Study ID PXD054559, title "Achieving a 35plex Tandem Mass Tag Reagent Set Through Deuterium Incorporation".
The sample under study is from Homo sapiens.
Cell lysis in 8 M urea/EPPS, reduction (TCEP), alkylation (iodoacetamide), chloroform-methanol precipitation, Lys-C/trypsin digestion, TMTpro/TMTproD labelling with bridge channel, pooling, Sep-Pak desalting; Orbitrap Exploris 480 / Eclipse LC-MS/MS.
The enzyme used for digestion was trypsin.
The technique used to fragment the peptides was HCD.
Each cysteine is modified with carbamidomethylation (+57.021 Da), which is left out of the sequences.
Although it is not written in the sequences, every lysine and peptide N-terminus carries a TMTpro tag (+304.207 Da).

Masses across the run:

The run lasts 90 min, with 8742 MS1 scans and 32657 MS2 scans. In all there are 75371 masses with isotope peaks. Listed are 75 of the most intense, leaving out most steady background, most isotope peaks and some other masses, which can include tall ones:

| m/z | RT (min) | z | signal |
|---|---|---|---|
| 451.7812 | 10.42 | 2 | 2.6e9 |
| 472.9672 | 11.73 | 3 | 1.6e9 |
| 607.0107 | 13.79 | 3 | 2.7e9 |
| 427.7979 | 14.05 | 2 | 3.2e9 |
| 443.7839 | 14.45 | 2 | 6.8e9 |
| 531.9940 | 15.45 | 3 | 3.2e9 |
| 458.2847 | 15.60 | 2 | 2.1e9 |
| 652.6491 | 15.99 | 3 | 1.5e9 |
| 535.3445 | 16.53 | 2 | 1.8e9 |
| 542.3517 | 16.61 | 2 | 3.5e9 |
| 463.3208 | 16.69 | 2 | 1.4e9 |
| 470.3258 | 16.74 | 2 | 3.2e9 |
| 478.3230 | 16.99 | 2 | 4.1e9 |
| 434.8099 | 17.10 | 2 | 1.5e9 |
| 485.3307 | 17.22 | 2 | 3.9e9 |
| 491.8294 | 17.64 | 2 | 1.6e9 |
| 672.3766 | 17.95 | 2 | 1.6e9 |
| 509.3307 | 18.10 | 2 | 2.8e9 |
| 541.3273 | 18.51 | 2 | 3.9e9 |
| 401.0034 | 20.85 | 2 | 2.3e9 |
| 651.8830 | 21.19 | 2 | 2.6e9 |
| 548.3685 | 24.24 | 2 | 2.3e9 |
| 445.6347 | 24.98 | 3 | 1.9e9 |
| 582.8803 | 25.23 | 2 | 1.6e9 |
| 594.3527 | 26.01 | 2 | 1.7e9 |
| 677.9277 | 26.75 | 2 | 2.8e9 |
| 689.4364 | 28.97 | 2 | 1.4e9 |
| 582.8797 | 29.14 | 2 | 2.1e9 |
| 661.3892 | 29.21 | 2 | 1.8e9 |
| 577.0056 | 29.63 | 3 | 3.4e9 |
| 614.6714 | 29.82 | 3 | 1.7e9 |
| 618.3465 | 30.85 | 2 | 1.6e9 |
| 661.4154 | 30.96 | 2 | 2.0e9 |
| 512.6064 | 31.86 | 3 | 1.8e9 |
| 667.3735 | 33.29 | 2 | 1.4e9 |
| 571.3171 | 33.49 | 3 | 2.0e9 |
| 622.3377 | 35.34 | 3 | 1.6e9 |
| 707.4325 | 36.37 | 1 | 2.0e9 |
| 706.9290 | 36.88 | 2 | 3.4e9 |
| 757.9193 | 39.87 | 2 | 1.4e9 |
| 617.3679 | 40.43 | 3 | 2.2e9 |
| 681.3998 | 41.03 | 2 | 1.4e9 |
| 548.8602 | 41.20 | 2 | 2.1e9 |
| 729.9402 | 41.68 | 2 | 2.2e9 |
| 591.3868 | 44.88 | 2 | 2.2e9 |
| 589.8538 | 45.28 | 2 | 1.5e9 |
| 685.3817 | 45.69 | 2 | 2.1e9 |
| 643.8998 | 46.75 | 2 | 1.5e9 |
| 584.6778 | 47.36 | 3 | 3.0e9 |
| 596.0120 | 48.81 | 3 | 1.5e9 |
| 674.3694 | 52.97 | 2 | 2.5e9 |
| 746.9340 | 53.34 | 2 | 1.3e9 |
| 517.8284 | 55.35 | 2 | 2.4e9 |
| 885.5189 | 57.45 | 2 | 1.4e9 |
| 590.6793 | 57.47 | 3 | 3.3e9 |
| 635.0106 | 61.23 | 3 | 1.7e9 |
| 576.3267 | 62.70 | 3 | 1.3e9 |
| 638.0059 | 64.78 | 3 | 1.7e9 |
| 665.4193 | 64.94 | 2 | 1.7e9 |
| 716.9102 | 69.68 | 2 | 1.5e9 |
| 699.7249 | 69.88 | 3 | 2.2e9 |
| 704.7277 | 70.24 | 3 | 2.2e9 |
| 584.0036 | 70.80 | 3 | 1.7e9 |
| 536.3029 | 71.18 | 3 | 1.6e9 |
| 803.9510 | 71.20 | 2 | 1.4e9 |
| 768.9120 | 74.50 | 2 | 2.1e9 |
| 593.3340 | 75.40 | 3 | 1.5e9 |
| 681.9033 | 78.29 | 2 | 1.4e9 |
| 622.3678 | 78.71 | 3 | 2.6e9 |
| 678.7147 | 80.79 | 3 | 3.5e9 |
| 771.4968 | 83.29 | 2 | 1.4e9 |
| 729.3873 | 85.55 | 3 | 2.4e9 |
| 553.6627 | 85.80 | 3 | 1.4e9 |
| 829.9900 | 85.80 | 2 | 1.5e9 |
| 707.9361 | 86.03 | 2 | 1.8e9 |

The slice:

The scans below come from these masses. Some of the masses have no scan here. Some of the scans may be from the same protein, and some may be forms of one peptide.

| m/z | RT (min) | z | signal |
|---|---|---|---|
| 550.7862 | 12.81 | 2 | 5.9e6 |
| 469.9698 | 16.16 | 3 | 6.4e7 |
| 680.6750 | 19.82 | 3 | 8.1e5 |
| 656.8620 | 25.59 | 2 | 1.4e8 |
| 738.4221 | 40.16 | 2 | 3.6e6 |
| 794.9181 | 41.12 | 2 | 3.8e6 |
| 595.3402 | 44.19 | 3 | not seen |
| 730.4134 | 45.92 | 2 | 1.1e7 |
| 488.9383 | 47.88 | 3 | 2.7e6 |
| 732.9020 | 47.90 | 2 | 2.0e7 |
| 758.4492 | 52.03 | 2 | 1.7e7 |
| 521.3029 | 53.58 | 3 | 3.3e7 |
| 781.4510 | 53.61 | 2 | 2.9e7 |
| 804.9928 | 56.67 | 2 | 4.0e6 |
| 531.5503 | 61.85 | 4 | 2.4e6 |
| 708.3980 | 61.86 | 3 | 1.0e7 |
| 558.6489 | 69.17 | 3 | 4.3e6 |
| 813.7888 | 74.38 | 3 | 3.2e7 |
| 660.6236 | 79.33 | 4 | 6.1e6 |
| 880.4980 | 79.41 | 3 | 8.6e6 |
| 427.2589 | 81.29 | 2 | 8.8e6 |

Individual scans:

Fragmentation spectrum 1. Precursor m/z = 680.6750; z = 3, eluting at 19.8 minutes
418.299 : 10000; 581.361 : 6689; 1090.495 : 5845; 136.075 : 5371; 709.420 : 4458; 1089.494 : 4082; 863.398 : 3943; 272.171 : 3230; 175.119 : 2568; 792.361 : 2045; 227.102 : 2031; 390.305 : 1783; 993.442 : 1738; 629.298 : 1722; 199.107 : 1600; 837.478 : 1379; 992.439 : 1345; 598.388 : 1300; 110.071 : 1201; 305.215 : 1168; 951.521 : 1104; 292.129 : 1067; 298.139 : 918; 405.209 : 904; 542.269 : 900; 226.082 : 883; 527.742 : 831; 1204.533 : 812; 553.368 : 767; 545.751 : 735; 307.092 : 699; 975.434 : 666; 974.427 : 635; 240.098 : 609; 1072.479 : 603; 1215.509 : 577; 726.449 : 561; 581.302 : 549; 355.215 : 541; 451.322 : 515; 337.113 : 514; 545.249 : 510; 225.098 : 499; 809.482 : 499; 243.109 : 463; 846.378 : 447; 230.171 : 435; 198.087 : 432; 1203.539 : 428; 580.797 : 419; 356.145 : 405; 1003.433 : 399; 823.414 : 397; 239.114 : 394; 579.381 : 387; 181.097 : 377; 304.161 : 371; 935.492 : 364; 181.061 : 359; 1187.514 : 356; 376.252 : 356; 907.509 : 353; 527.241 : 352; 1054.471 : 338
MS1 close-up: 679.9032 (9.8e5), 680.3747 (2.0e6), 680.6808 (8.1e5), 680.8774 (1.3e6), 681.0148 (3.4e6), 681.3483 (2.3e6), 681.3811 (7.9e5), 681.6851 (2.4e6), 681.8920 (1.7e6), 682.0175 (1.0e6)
Putative IDs:
* IYQQNPEAYSHTER (prob. 99%)
Source protein: Xylulose kinase (XYLB, O75191)
Annotation:
| m/z | ion |
|---|---|
| 110.071 | imm H |
| 136.075 | imm Y |
| 175.119 | y1 |
| 199.107 | internal PE-CO |
| 225.098 | internal SH |
| 227.102 | internal PE |
| 239.114 | internal HT |
| 243.109 | internal QN |
| 292.129 | internal YQ |
| 298.139 | internal PEA |
| 304.161 | y2 |
| 305.215 | cleaved tag |
| 390.305 | a1 |
| 405.209 | y3 |
| 418.299 | b1 |
| 542.269 | y4 |
| 545.249 | y9++ |
| 553.368 | a2 |
| 581.361 | b2 |
| 629.298 | y5 |
| 709.420 | b3 |
| 792.361 | y6 |
| 809.482 | a4 |
| 837.478 | b4 |
| 846.378 | y7-NH3 |
| 863.398 | y7 |
| 951.521 | b5 |
| 974.427 | y8-H2O |
| 975.434 | y8-H2O isotope |
| 992.439 | y8 |
| 1089.494 | y9 |
| 1203.539 | y10 |

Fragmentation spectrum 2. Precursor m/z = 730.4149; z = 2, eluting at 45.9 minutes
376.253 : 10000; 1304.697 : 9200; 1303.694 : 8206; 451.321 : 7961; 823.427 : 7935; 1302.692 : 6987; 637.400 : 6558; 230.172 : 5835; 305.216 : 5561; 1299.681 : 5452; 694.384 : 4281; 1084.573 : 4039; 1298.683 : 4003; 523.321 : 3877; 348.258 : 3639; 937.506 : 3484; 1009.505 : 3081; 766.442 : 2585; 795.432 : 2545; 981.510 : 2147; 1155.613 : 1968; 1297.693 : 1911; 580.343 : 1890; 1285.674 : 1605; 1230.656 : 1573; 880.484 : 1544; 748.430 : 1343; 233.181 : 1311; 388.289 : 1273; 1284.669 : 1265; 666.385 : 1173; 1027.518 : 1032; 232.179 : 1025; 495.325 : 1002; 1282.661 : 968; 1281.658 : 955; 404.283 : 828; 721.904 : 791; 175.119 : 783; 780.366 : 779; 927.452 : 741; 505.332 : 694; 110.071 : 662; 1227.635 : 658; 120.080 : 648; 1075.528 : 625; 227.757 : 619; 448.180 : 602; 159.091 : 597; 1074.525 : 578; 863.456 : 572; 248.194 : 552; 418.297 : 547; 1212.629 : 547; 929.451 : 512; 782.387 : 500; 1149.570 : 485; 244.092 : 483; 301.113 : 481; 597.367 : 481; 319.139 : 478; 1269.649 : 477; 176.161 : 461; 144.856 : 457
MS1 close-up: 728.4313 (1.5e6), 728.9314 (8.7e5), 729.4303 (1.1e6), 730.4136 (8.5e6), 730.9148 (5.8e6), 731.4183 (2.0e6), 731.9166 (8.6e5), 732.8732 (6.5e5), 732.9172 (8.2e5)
Putative IDs:
* AFGNEWK (prob. 99%)
Source protein: Tubulin-specific chaperone E (TBCE, Q15813)
Annotation:
| m/z | ion |
|---|---|
| 120.080 | imm F |
| 159.091 | imm W |
| 244.092 | internal NE |
| 301.113 | internal GNE |
| 305.216 | cleaved tag |
| 319.139 | internal FGN |
| 348.258 | a1 |
| 376.253 | b1 |
| 448.180 | internal FGNE |
| 451.321 | y1 |
| 495.325 | a2 |
| 523.321 | b2 |
| 580.343 | b3 |
| 637.400 | y2 |
| 666.385 | a4 |
| 694.384 | b4 |
| 721.904 | precursor-NH3++ |
| 748.430 | y3-H2O |
| 766.442 | y3 |
| 795.432 | a5 |
| 823.427 | b5 |
| 863.456 | y4-NH3 |
| 880.484 | y4 |
| 937.506 | y5 |
| 981.510 | a6 |
| 1009.505 | b6 |
| 1084.573 | y6 |

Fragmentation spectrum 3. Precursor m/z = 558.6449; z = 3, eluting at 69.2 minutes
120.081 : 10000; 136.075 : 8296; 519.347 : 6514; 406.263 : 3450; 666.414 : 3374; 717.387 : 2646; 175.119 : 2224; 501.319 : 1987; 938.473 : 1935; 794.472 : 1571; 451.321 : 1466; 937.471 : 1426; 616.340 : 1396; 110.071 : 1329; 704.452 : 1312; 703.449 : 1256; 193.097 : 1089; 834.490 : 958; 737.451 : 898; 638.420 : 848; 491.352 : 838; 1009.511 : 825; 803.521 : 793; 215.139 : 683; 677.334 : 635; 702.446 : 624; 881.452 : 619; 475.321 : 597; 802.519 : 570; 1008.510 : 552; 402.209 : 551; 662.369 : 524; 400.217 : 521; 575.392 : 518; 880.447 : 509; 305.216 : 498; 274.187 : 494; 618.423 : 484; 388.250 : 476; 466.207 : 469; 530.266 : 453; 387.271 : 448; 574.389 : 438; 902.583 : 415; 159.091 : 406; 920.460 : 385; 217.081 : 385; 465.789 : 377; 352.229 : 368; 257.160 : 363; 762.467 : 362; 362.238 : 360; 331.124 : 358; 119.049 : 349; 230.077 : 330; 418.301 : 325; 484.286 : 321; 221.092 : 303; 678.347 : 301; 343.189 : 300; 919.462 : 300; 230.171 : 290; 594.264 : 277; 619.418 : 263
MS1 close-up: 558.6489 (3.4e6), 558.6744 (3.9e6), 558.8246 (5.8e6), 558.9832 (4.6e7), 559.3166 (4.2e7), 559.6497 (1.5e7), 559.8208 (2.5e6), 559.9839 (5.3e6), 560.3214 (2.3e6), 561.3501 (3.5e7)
Putative IDs:
* TLFAGYTDNLVR (prob. 99%)
Source protein: Small ribosomal subunit protein RACK1 (RACK1, P63244)
Annotation:
| m/z | ion |
|---|---|
| 120.081 | imm F |
| 136.075 | imm Y |
| 175.119 | y1 |
| 193.097 | internal GY-CO |
| 217.081 | internal TD |
| 221.092 | internal GY |
| 230.077 | internal DN |
| 257.160 | y2-NH3 |
| 274.187 | y2 |
| 305.216 | cleaved tag |
| 331.124 | internal TDN |
| 387.271 | y3 |
| 406.263 | b1 |
| 484.286 | y4-NH3 |
| 491.352 | a2 |
| 501.319 | y4 |
| 519.347 | b2 |
| 616.340 | y5 |
| 638.420 | a3 |
| 666.414 | b3 |
| 717.387 | y6 |
| 737.451 | b4 |
| 794.472 | b5 |
| 880.447 | y7 |
| 919.462 | y8-H2O |
| 937.471 | y8 |
| 1008.510 | y9 |

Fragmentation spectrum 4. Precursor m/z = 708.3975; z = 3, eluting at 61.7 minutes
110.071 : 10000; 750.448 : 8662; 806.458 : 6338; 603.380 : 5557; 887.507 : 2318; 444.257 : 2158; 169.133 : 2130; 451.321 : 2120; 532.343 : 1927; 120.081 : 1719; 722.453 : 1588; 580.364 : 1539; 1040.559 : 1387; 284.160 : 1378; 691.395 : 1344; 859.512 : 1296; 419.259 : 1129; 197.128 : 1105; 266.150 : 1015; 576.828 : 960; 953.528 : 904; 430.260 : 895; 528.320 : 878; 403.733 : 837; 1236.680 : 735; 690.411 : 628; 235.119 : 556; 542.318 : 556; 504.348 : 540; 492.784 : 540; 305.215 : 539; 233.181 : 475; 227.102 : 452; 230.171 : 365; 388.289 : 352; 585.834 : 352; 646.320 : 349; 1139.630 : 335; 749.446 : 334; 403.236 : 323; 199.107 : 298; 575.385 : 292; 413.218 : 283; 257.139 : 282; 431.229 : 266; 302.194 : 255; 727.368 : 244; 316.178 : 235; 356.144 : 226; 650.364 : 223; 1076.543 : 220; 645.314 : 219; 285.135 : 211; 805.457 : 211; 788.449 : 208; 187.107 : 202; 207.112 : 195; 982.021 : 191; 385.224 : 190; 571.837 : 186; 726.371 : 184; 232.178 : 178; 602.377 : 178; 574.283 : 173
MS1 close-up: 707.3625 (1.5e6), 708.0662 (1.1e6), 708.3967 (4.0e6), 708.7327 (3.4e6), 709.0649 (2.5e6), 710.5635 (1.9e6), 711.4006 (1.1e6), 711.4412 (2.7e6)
Putative IDs:
* NIAFHPVSFPEEK (prob. 99%)
Source protein: Inactive tyrosine-protein kinase PRAG1 (PRAG1, Q86YV5)
Annotation:
| m/z | ion |
|---|---|
| 110.071 | imm H |
| 120.081 | imm F |
| 169.133 | internal PV-CO |
| 187.107 | internal VS |
| 197.128 | internal PV |
| 199.107 | internal PE-CO |
| 227.102 | internal PE |
| 235.119 | internal HP |
| 257.139 | internal FH-CO |
| 266.150 | internal PVS-H2O |
| 284.160 | internal PVS |
| 285.135 | internal FH |
| 305.215 | cleaved tag |
| 356.144 | internal PEE |
| 403.733 | y4++ |
| 419.259 | b1 |
| 431.229 | internal PVSF |
| 444.257 | b5++ |
| 451.321 | y1 |
| 492.784 | b6++ |
| 504.348 | a2 |
| 532.343 | b2 |
| 542.318 | b7++ |
| 575.385 | a3 |
| 576.828 | b8-H2O++ |
| 580.364 | y2 |
| 585.834 | b8++ |
| 603.380 | b3 |
| 650.364 | b9-H2O++ |
| 691.395 | y3-H2O |
| 722.453 | a4 |
| 750.448 | b4 |
| 788.449 | y4-H2O |
| 806.458 | y4 |
| 859.512 | a5 |
| 887.507 | b5 |
| 953.528 | y5 |
| 1040.559 | y6 |
| 1139.630 | y7 |
| 1236.680 | y8 |

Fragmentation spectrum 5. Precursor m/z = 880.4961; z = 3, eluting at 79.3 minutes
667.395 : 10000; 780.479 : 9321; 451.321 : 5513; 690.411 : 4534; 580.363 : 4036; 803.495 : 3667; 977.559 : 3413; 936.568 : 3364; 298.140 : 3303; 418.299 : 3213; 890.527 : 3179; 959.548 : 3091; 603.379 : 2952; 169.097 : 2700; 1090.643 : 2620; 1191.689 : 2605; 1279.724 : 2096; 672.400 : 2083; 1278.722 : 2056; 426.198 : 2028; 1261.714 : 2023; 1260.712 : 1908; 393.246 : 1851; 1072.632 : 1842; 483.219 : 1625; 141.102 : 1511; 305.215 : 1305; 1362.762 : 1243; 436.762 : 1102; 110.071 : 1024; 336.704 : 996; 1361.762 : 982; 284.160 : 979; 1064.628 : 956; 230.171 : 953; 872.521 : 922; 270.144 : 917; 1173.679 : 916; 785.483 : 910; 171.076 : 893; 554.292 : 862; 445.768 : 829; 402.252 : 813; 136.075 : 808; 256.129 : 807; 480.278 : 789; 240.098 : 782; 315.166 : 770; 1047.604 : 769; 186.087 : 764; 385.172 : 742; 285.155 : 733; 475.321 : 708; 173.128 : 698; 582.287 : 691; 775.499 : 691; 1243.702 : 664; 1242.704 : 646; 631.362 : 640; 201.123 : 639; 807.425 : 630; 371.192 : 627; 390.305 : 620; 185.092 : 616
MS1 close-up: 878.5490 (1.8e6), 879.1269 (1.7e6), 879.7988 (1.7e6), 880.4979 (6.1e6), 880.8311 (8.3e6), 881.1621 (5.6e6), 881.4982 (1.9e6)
Putative IDs:
* IGQSLSSLTSPAEQGVLSEK (prob. 99%)
Source protein: Isoform 2 of Microtubule-actin cross-linking factor 1, isoforms 1/2/3/4/5 (MACF1, Q9UPN3-2) (or a close relative)
Annotation:
| m/z | ion |
|---|---|
| 141.102 | internal PA-CO |
| 169.097 | internal PA |
| 173.128 | internal SL-CO |
| 185.092 | internal SP |
| 186.087 | internal GQ |
| 201.123 | internal SL |
| 256.129 | internal SPA |
| 285.155 | internal QGV |
| 298.140 | internal PAE |
| 305.215 | cleaved tag |
| 385.172 | internal SPAE |
| 390.305 | a1 |
| 418.299 | b1 |
| 426.198 | internal PAEQ |
| 451.321 | y1 |
| 475.321 | b2 |
| 483.219 | internal PAEQG |
| 580.363 | y2 |
| 582.287 | internal PAEQGV |
| 603.379 | b3 |
| 667.395 | y3 |
| 672.400 | b4-H2O |
| 690.411 | b4 |
| 775.499 | a5 |
| 780.479 | y4 |
| 785.483 | b5-H2O |
| 803.495 | b5 |
| 872.521 | b6-H2O |
| 890.527 | b6 |
| 936.568 | y6 |
| 959.548 | b7-H2O |
| 977.559 | b7 |
| 1047.604 | y7-NH3 |
| 1064.628 | y7 |
| 1072.632 | b8-H2O |
| 1090.643 | b8 |
| 1173.679 | b9-H2O |
| 1191.689 | b9 |
| 1260.712 | b10-H2O |
| 1261.714 | b10-H2O isotope |
| 1278.722 | b10 |
| 1279.724 | b10 isotope |
| 1361.762 | y10 |
| 1362.762 | y10 isotope |

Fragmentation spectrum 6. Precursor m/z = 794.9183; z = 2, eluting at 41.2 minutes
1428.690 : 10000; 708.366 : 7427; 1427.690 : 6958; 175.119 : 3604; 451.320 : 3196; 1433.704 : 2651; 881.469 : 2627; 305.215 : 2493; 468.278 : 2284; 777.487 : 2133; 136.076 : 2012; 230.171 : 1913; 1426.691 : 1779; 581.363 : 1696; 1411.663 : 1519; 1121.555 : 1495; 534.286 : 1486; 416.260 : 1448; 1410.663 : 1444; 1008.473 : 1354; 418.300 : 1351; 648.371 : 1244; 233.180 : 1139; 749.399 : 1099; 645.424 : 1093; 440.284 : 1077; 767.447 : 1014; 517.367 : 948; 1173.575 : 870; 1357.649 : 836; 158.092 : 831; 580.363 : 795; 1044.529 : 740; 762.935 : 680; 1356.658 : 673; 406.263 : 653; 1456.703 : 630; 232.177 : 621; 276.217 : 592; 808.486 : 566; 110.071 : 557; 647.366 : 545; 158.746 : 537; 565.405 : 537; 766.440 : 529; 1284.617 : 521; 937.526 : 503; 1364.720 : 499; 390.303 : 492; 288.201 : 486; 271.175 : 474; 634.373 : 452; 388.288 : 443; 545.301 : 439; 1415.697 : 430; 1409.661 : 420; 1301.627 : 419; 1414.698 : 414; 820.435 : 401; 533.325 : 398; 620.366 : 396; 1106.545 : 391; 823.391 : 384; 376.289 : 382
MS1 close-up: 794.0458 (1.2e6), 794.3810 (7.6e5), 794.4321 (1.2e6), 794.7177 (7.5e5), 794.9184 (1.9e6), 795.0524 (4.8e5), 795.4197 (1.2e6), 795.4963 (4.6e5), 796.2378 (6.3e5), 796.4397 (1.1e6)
Putative IDs:
* YLGQDYEQLR (prob. 99%)
Source protein: Calpain-1 catalytic subunit (CAPN1, P07384)
Annotation:
| m/z | ion |
|---|---|
| 136.076 | imm Y |
| 158.092 | y1-NH3 |
| 175.119 | y1 |
| 271.175 | y2-NH3 |
| 288.201 | y2 |
| 305.215 | cleaved tag |
| 416.260 | y3 |
| 440.284 | a1 |
| 468.278 | b1 |
| 545.301 | y4 |
| 581.363 | b2 |
| 620.366 | b3-H2O |
| 708.366 | y5 |
| 766.440 | b4 |
| 823.391 | y6 |
| 881.469 | b5 |
| 1008.473 | y8 |
| 1044.529 | b6 |
| 1121.555 | y9 |
| 1173.575 | b7 |
| 1284.617 | b8-NH3 |
| 1301.627 | b8 |
| 1414.698 | b9 |
| 1415.697 | b9 isotope |

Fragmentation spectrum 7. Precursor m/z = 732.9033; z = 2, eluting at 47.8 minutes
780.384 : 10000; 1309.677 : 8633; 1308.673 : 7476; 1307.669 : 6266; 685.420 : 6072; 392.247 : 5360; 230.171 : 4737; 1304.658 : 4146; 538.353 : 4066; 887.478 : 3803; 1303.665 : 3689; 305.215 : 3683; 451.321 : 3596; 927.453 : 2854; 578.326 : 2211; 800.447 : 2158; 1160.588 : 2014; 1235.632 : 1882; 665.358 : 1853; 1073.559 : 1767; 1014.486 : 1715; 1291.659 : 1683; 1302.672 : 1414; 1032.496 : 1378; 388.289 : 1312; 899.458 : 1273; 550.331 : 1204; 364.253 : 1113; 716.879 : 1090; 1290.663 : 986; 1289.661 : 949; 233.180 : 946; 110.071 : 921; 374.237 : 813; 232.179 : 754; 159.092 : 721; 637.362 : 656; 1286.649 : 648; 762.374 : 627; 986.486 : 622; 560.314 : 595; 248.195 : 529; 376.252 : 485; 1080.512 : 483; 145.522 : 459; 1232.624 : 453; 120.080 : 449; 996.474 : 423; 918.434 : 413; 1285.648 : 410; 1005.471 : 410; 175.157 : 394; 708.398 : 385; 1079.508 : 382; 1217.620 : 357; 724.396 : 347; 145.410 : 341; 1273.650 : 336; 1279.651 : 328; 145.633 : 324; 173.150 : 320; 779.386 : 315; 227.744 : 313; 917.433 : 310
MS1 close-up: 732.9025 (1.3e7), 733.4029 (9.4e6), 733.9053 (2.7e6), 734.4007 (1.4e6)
Putative IDs:
* SWSDFSK (prob. 99%)
Source protein: Xylulose kinase (XYLB, O75191)
Annotation:
| m/z | ion |
|---|---|
| 120.080 | imm F |
| 159.092 | imm W |
| 305.215 | cleaved tag |
| 364.253 | a1 |
| 392.247 | b1 |
| 451.321 | y1 |
| 538.353 | y2 |
| 550.331 | a2 |
| 560.314 | b2-H2O |
| 578.326 | b2 |
| 637.362 | a3 |
| 665.358 | b3 |
| 685.420 | y3 |
| 724.396 | precursor-NH3++ |
| 762.374 | b4-H2O |
| 780.384 | b4 |
| 800.447 | y4 |
| 887.478 | y5 |
| 899.458 | a5 |
| 927.453 | b5 |
| 986.486 | a6 |
| 996.474 | b6-H2O |
| 1014.486 | b6 |
| 1073.559 | y6 |

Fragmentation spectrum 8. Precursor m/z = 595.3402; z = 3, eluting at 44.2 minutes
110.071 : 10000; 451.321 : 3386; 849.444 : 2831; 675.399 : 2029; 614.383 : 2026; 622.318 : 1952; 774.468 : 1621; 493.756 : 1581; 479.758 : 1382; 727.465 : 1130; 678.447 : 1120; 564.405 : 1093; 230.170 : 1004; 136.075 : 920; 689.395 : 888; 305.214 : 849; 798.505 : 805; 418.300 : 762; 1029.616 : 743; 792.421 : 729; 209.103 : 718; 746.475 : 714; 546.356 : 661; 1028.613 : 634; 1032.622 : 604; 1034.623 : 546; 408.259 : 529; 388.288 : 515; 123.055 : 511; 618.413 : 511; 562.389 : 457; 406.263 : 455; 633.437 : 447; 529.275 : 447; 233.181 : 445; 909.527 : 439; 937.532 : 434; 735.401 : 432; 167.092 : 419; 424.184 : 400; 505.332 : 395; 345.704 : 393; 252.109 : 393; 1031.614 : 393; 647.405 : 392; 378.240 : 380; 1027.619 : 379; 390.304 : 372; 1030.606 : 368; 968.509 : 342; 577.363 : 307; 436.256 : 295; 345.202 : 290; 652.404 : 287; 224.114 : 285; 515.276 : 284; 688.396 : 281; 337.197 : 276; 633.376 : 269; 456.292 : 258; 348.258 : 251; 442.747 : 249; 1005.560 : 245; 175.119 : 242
Putative IDs:
* MADIGGHAIYK (prob. 99%)
Source protein: Polyphosphoinositide phosphatase (FIG4, Q92562)
Annotation:
| m/z | ion |
|---|---|
| 110.071 | imm H |
| 136.075 | imm Y |
| 209.103 | internal HA |
| 252.109 | internal GGH |
| 305.214 | cleaved tag |
| 408.259 | a1 |
| 436.256 | b1 |
| 451.321 | y1 |
| 493.756 | b7++ |
| 529.275 | b8++ |
| 614.383 | y2 |
| 622.318 | b3 |
| 727.465 | y3 |
| 735.401 | b4 |
| 792.421 | b5 |
| 798.505 | y4 |
| 849.444 | b6 |

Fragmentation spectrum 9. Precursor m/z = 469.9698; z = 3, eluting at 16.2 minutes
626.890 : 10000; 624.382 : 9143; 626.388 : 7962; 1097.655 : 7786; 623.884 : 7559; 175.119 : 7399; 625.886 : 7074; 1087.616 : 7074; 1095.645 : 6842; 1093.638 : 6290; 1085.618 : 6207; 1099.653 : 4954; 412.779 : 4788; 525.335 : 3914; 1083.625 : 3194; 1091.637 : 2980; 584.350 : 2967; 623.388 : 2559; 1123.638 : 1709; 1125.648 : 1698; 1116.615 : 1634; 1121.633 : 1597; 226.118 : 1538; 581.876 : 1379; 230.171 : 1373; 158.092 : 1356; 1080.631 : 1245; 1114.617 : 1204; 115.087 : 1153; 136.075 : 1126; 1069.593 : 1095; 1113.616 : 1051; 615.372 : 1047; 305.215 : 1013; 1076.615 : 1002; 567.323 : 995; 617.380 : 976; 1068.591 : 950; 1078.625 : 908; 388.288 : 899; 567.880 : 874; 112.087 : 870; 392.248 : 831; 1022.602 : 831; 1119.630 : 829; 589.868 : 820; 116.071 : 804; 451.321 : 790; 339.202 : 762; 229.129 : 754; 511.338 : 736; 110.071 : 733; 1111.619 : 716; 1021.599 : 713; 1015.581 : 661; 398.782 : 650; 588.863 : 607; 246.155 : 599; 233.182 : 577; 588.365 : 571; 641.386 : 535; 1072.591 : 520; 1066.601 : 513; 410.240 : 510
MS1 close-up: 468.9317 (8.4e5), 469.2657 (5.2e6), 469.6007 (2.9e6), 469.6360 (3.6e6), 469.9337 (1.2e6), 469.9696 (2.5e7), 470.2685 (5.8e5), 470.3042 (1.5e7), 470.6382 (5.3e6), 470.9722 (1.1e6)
Putative IDs:
* SKPQLAR (prob. 99%)
Source protein: Methyl-CpG-binding domain protein 2 (MBD2, Q9UBB5) (or a close relative)
Annotation:
| m/z | ion |
|---|---|
| 112.087 | imm R-NH3 |
| 158.092 | y1-NH3 |
| 175.119 | y1 |
| 229.129 | y2-NH3 |
| 246.155 | y2 |
| 305.215 | cleaved tag |
| 392.248 | b1 |
| 412.779 | b2++ |
| 525.335 | b4++ |
| 567.323 | y5-NH3 |
| 581.876 | b5++ |
| 584.350 | y5 |

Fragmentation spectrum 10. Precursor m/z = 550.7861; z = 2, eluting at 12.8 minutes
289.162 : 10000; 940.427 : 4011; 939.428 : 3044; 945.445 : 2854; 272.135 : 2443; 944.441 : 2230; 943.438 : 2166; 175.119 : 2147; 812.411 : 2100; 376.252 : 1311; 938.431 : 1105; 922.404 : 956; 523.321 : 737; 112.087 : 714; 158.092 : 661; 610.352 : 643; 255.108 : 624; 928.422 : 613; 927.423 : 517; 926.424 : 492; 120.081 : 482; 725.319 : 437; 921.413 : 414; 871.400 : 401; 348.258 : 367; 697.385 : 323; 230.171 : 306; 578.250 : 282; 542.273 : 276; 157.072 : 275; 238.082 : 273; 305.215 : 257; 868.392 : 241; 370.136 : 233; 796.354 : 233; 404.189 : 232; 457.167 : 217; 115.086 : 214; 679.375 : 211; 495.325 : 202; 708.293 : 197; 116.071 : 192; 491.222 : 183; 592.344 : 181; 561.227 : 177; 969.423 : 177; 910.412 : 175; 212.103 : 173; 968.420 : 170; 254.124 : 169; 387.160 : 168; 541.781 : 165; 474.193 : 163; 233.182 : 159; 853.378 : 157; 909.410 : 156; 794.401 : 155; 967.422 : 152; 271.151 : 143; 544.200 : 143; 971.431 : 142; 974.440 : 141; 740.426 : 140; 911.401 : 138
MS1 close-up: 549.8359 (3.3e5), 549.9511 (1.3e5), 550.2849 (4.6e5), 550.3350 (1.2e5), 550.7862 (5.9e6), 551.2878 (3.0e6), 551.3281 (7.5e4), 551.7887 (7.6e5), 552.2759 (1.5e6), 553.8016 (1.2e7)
Putative IDs:
* AFSSDNR (prob. 99%)
Source protein: Small ribosomal subunit protein RACK1 (RACK1, P63244)
Annotation:
| m/z | ion |
|---|---|
| 112.087 | imm R-NH3 |
| 120.081 | imm F |
| 158.092 | y1-NH3 |
| 175.119 | y1 |
| 271.151 | y2-H2O |
| 272.135 | y2-NH3 |
| 289.162 | y2 |
| 305.215 | cleaved tag |
| 348.258 | a1 |
| 376.252 | b1 |
| 387.160 | y3-NH3 |
| 404.189 | y3 |
| 474.193 | y4-NH3 |
| 491.222 | y4 |
| 495.325 | a2 |
| 523.321 | b2 |
| 541.781 | precursor-H2O++ |
| 542.273 | precursor-NH3++ |
| 561.227 | y5-NH3 |
| 578.250 | y5 |
| 592.344 | b3-H2O |
| 610.352 | b3 |
| 679.375 | b4-H2O |
| 697.385 | b4 |
| 708.293 | y6-NH3 |
| 725.319 | y6 |
| 794.401 | b5-H2O |
| 812.411 | b5 |

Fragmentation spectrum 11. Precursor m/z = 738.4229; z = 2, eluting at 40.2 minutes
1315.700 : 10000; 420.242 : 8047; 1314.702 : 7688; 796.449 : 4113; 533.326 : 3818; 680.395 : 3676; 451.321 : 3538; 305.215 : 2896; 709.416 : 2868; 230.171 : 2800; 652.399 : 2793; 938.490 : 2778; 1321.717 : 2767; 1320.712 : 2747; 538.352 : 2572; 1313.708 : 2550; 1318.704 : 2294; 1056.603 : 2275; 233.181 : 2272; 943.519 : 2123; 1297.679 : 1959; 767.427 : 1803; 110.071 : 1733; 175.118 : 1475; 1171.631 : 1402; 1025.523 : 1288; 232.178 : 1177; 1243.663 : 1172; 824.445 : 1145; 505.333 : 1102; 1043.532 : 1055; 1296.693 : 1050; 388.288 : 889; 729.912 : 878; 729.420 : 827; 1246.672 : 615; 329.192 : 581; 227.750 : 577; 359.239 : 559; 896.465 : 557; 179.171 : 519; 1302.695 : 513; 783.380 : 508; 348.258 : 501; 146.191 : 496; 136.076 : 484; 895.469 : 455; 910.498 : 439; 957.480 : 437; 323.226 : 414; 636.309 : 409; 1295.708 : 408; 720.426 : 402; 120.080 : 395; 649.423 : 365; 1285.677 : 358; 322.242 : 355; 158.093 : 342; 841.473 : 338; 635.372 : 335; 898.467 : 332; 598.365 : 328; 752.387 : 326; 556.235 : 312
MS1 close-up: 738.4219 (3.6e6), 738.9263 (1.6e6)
Putative IDs:
* DLFSGNSK (prob. 99%)
Source protein: Nucleus accumbens-associated protein 2 (NACC2, Q96BF6)
Annotation:
| m/z | ion |
|---|---|
| 120.080 | imm F |
| 305.215 | cleaved tag |
| 420.242 | b1 |
| 451.321 | y1 |
| 505.333 | a2 |
| 533.326 | b2 |
| 538.352 | y2 |
| 635.372 | y3-NH3 |
| 652.399 | y3 |
| 680.395 | b3 |
| 709.416 | y4 |
| 729.420 | precursor-H2O++ |
| 729.912 | precursor-NH3++ |
| 767.427 | b4 |
| 796.449 | y5 |
| 824.445 | b5 |
| 910.498 | a6 |
| 938.490 | b6 |
| 943.519 | y6 |
| 1025.523 | b7 |
| 1056.603 | y7 |

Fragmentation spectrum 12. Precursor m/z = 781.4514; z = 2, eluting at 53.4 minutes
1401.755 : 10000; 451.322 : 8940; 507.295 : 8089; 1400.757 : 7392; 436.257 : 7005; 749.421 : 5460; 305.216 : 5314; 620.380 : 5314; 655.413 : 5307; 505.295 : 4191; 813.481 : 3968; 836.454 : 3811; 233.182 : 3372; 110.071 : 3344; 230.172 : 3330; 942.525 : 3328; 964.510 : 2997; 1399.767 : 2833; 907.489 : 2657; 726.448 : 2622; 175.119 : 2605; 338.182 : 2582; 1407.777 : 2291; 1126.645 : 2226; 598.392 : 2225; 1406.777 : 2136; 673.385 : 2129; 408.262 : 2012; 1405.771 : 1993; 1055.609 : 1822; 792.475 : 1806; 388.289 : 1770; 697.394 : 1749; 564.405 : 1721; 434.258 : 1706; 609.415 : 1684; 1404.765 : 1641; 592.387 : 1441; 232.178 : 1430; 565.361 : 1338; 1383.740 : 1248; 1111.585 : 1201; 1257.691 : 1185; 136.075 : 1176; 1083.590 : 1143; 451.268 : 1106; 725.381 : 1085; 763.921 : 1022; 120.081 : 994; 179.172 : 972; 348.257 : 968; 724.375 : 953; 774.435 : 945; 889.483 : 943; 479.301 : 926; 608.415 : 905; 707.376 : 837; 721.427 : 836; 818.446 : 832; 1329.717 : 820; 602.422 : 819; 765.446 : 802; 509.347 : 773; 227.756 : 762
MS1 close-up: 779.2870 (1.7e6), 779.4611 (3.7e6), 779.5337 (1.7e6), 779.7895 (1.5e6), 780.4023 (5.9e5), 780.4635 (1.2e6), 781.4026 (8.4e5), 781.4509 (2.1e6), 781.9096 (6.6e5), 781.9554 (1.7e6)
Putative IDs:
* MAIESAGFK (prob. 99%)
Source protein: Calpain-1 catalytic subunit (CAPN1, P07384)
Annotation:
| m/z | ion |
|---|---|
| 120.081 | imm F |
| 305.216 | cleaved tag |
| 408.262 | a1 |
| 436.257 | b1 |
| 451.322 | y1 |
| 479.301 | a2 |
| 507.295 | b2 |
| 592.387 | a3 |
| 598.392 | y2 |
| 620.380 | b3 |
| 655.413 | y3 |
| 721.427 | a4 |
| 726.448 | y4 |
| 749.421 | b4 |
| 813.481 | y5 |
| 818.446 | b5-H2O |
| 836.454 | b5 |
| 889.483 | b6-H2O |
| 907.489 | b6 |
| 942.525 | y6 |
| 964.510 | b7 |
| 1055.609 | y7 |
| 1083.590 | a8 |
| 1111.585 | b8 |
| 1126.645 | y8 |

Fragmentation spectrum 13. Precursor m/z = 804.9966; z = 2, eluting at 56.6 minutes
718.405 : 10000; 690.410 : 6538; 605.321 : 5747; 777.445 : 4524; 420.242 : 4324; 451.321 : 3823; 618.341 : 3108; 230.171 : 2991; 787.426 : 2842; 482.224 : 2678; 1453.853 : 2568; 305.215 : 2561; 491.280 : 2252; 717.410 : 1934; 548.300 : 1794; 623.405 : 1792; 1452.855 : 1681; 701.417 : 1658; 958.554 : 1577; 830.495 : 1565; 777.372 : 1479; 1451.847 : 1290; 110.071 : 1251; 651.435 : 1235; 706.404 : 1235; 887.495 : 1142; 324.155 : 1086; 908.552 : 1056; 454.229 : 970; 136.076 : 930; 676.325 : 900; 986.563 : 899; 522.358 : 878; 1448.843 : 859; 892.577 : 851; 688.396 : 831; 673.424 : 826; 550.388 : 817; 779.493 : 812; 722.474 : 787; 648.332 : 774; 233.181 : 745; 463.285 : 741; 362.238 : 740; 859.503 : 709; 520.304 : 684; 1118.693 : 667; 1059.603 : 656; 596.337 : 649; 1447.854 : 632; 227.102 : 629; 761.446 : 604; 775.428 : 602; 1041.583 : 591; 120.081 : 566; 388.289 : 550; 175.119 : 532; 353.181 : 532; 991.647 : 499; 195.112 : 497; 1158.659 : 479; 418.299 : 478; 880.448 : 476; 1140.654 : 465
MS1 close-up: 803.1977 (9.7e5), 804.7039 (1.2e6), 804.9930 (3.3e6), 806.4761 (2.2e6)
Putative IDs:
* PTDVLQTVK (prob. 99%)
Source protein: Tubulin-specific chaperone E (TBCE, Q15813)
Annotation:
| m/z | ion |
|---|---|
| 305.215 | cleaved tag |
| 451.321 | y1 |
| 550.388 | y2 |
| 618.341 | b3 |
| 651.435 | y3 |
| 717.410 | b4 |
| 779.493 | y4 |
| 830.495 | b5 |
| 892.577 | y5 |
| 958.554 | b6 |
| 991.647 | y6 |
| 1041.583 | b7-H2O |
| 1059.603 | b7 |
| 1140.654 | b8-H2O |
| 1158.659 | b8 |

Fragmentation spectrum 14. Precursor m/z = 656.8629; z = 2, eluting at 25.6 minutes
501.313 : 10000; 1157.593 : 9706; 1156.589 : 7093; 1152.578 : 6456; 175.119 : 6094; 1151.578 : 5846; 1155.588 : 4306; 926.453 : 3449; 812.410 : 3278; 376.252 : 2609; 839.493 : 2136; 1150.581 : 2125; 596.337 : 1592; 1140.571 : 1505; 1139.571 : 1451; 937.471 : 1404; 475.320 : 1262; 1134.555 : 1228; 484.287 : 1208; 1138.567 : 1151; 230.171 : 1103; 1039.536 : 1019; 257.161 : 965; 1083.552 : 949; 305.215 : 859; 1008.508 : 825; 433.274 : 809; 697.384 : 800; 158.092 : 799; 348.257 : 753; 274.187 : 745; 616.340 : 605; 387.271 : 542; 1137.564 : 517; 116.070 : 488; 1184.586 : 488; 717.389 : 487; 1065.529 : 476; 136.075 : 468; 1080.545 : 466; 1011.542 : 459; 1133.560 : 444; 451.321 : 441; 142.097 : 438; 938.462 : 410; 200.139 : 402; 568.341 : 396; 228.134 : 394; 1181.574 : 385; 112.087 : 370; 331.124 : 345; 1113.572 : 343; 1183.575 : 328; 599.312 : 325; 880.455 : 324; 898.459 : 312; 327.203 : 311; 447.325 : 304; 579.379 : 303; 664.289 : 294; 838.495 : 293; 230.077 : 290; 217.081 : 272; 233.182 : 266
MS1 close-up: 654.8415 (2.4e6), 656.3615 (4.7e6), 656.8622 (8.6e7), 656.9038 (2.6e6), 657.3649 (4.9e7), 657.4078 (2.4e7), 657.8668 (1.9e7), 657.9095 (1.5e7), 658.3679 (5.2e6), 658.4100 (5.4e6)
Compared with scan 3, this peptide measures about 361.20 Da lighter. The peaks in common include that scan's y1, y2, y3, y4, y5, y6, y7 and y8. Shifted by that mass: that scan's b4 to 376.252 (b1 here), b5 to 433.274 (b2 here).
Putative IDs:
* AGYTDNLVR (prob. 99%)
Source protein: Small ribosomal subunit protein RACK1 (RACK1, P63244)
Annotation:
| m/z | ion |
|---|---|
| 112.087 | imm R-NH3 |
| 136.075 | imm Y |
| 158.092 | y1-NH3 |
| 175.119 | y1 |
| 200.139 | internal NL-CO |
| 217.081 | internal TD |
| 228.134 | internal NL |
| 230.077 | internal DN |
| 257.161 | y2-NH3 |
| 274.187 | y2 |
| 305.215 | cleaved tag |
| 327.203 | internal NLV |
| 331.124 | internal TDN |
| 348.257 | a1 |
| 376.252 | b1 |
| 387.271 | y3 |
| 433.274 | b2 |
| 484.287 | y4-NH3 |
| 501.313 | y4 |
| 568.341 | a3 |
| 596.337 | b3 |
| 599.312 | y5-NH3 |
| 616.340 | y5 |
| 697.384 | b4 |
| 717.389 | y6 |
| 812.410 | b5 |
| 880.455 | y7 |
| 898.459 | a6 |
| 926.453 | b6 |
| 937.471 | y8 |
| 1011.542 | a7 |
| 1039.536 | b7 |

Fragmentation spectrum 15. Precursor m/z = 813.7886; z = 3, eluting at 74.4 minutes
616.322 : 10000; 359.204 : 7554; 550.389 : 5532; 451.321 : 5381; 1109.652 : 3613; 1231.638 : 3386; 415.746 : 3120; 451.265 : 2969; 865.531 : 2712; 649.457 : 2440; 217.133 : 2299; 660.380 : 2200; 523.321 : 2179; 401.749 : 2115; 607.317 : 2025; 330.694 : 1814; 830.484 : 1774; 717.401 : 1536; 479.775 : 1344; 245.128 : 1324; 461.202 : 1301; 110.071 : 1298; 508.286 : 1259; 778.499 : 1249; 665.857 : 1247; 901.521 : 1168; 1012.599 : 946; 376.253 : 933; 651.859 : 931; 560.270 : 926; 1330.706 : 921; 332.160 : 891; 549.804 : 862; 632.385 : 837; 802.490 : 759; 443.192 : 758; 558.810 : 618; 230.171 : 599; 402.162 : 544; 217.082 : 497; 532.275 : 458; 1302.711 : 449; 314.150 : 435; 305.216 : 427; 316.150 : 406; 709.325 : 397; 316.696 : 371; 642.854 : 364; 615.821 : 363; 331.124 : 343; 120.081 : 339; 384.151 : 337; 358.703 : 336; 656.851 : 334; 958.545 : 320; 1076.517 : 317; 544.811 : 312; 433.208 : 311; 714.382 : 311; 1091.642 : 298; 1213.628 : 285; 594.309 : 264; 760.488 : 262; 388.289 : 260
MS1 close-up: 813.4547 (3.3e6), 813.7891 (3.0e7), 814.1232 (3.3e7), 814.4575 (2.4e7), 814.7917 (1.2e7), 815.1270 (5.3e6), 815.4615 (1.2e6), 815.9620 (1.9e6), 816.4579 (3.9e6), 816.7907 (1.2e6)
Putative IDs:
* AFHGLAGGTDVPFSEVVK (prob. 99%)
Source protein: Xylulose kinase (XYLB, O75191)
Annotation:
| m/z | ion |
|---|---|
| 110.071 | imm H |
| 120.081 | imm F |
| 217.082 | internal TD |
| 217.133 | internal PF-CO |
| 245.128 | internal PF |
| 305.216 | cleaved tag |
| 314.150 | internal PFS-H2O |
| 316.150 | internal TDV |
| 330.694 | b3++ |
| 331.124 | internal GGTD |
| 332.160 | internal PFS |
| 359.204 | b4++ |
| 376.253 | b1 |
| 415.746 | b5++ |
| 451.265 | b6++ |
| 451.321 | y1 |
| 461.202 | internal PFSE |
| 479.775 | b7++ |
| 508.286 | b8++ |
| 523.321 | b2 |
| 549.804 | b9-H2O++ |
| 550.389 | y2 |
| 558.810 | b9++ |
| 560.270 | internal PFSEV |
| 607.317 | b10-H2O++ |
| 616.322 | b10++ |
| 632.385 | a3 |
| 649.457 | y3 |
| 656.851 | b11-H2O++ |
| 660.380 | b3 |
| 665.857 | b11++ |
| 714.382 | b12++ |
| 717.401 | b4 |
| 760.488 | y4-H2O |
| 778.499 | y4 |
| 802.490 | a5 |
| 830.484 | b5 |
| 865.531 | y5 |
| 901.521 | b6 |
| 958.545 | b7 |
| 1012.599 | y6 |
| 1091.642 | y7-H2O |
| 1109.652 | y7 |
| 1213.628 | b10-H2O |
| 1231.638 | b10 |
| 1302.711 | a11 |
| 1330.706 | b11 |

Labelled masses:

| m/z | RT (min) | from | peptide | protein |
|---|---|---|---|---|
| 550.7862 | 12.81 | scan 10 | AFSSDNR | RACK1 |
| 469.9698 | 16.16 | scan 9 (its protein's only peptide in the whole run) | SKPQLAR | MBD2 (or a close relative) (rests on one peptide) |
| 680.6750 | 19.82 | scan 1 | IYQQNPEAYSHTER | XYLB |
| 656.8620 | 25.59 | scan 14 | AGYTDNLVR | RACK1 |
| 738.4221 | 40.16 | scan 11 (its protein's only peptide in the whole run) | DLFSGNSK | NACC2 (rests on one peptide) |
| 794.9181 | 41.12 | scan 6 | YLGQDYEQLR | CAPN1 |
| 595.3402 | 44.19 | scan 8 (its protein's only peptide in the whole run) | MADIGGHAIYK | FIG4 (rests on one peptide) |
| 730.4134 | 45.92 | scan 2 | AFGNEWK | TBCE |
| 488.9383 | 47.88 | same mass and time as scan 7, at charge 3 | SWSDFSK | XYLB |
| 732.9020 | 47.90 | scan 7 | SWSDFSK | XYLB |
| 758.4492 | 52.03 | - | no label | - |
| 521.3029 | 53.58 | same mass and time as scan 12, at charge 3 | MAIESAGFK | CAPN1 |
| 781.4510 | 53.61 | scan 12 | MAIESAGFK | CAPN1 |
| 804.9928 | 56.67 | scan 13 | PTDVLQTVK | TBCE |
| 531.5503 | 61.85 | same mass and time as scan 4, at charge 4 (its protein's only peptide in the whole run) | NIAFHPVSFPEEK | PRAG1 (rests on one peptide) |
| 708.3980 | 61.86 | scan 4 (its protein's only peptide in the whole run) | NIAFHPVSFPEEK | PRAG1 (rests on one peptide) |
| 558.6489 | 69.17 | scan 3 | TLFAGYTDNLVR | RACK1 |
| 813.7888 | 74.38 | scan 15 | AFHGLAGGTDVPFSEVVK | XYLB |
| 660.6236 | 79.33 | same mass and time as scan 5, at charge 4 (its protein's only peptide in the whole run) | IGQSLSSLTSPAEQGVLSEK | MACF1 (or a close relative) (rests on one peptide) |
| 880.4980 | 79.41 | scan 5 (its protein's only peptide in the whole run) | IGQSLSSLTSPAEQGVLSEK | MACF1 (or a close relative) (rests on one peptide) |
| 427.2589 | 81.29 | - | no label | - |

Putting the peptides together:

- Scans 1, 7 and 15: 3 peptides of Xylulose kinase (XYLB, O75191). These scans cover residues 179-192, 354-360 and 477-494 of its 536 residues.
- Scans 2 and 13: 2 peptides of Tubulin-specific chaperone E (TBCE, Q15813). These scans cover residues 247-255 and 388-394 of its 527 residues.
- Scans 3, 10 and 14: 3 peptides of Small ribosomal subunit protein RACK1 (RACK1, P63244). These scans cover residues 112-118 and 297-308 of its 317 residues.
- Scans 6 and 12: 2 peptides of Calpain-1 catalytic subunit (CAPN1, P07384). These scans cover residues 37-46 and 642-650 of its 714 residues.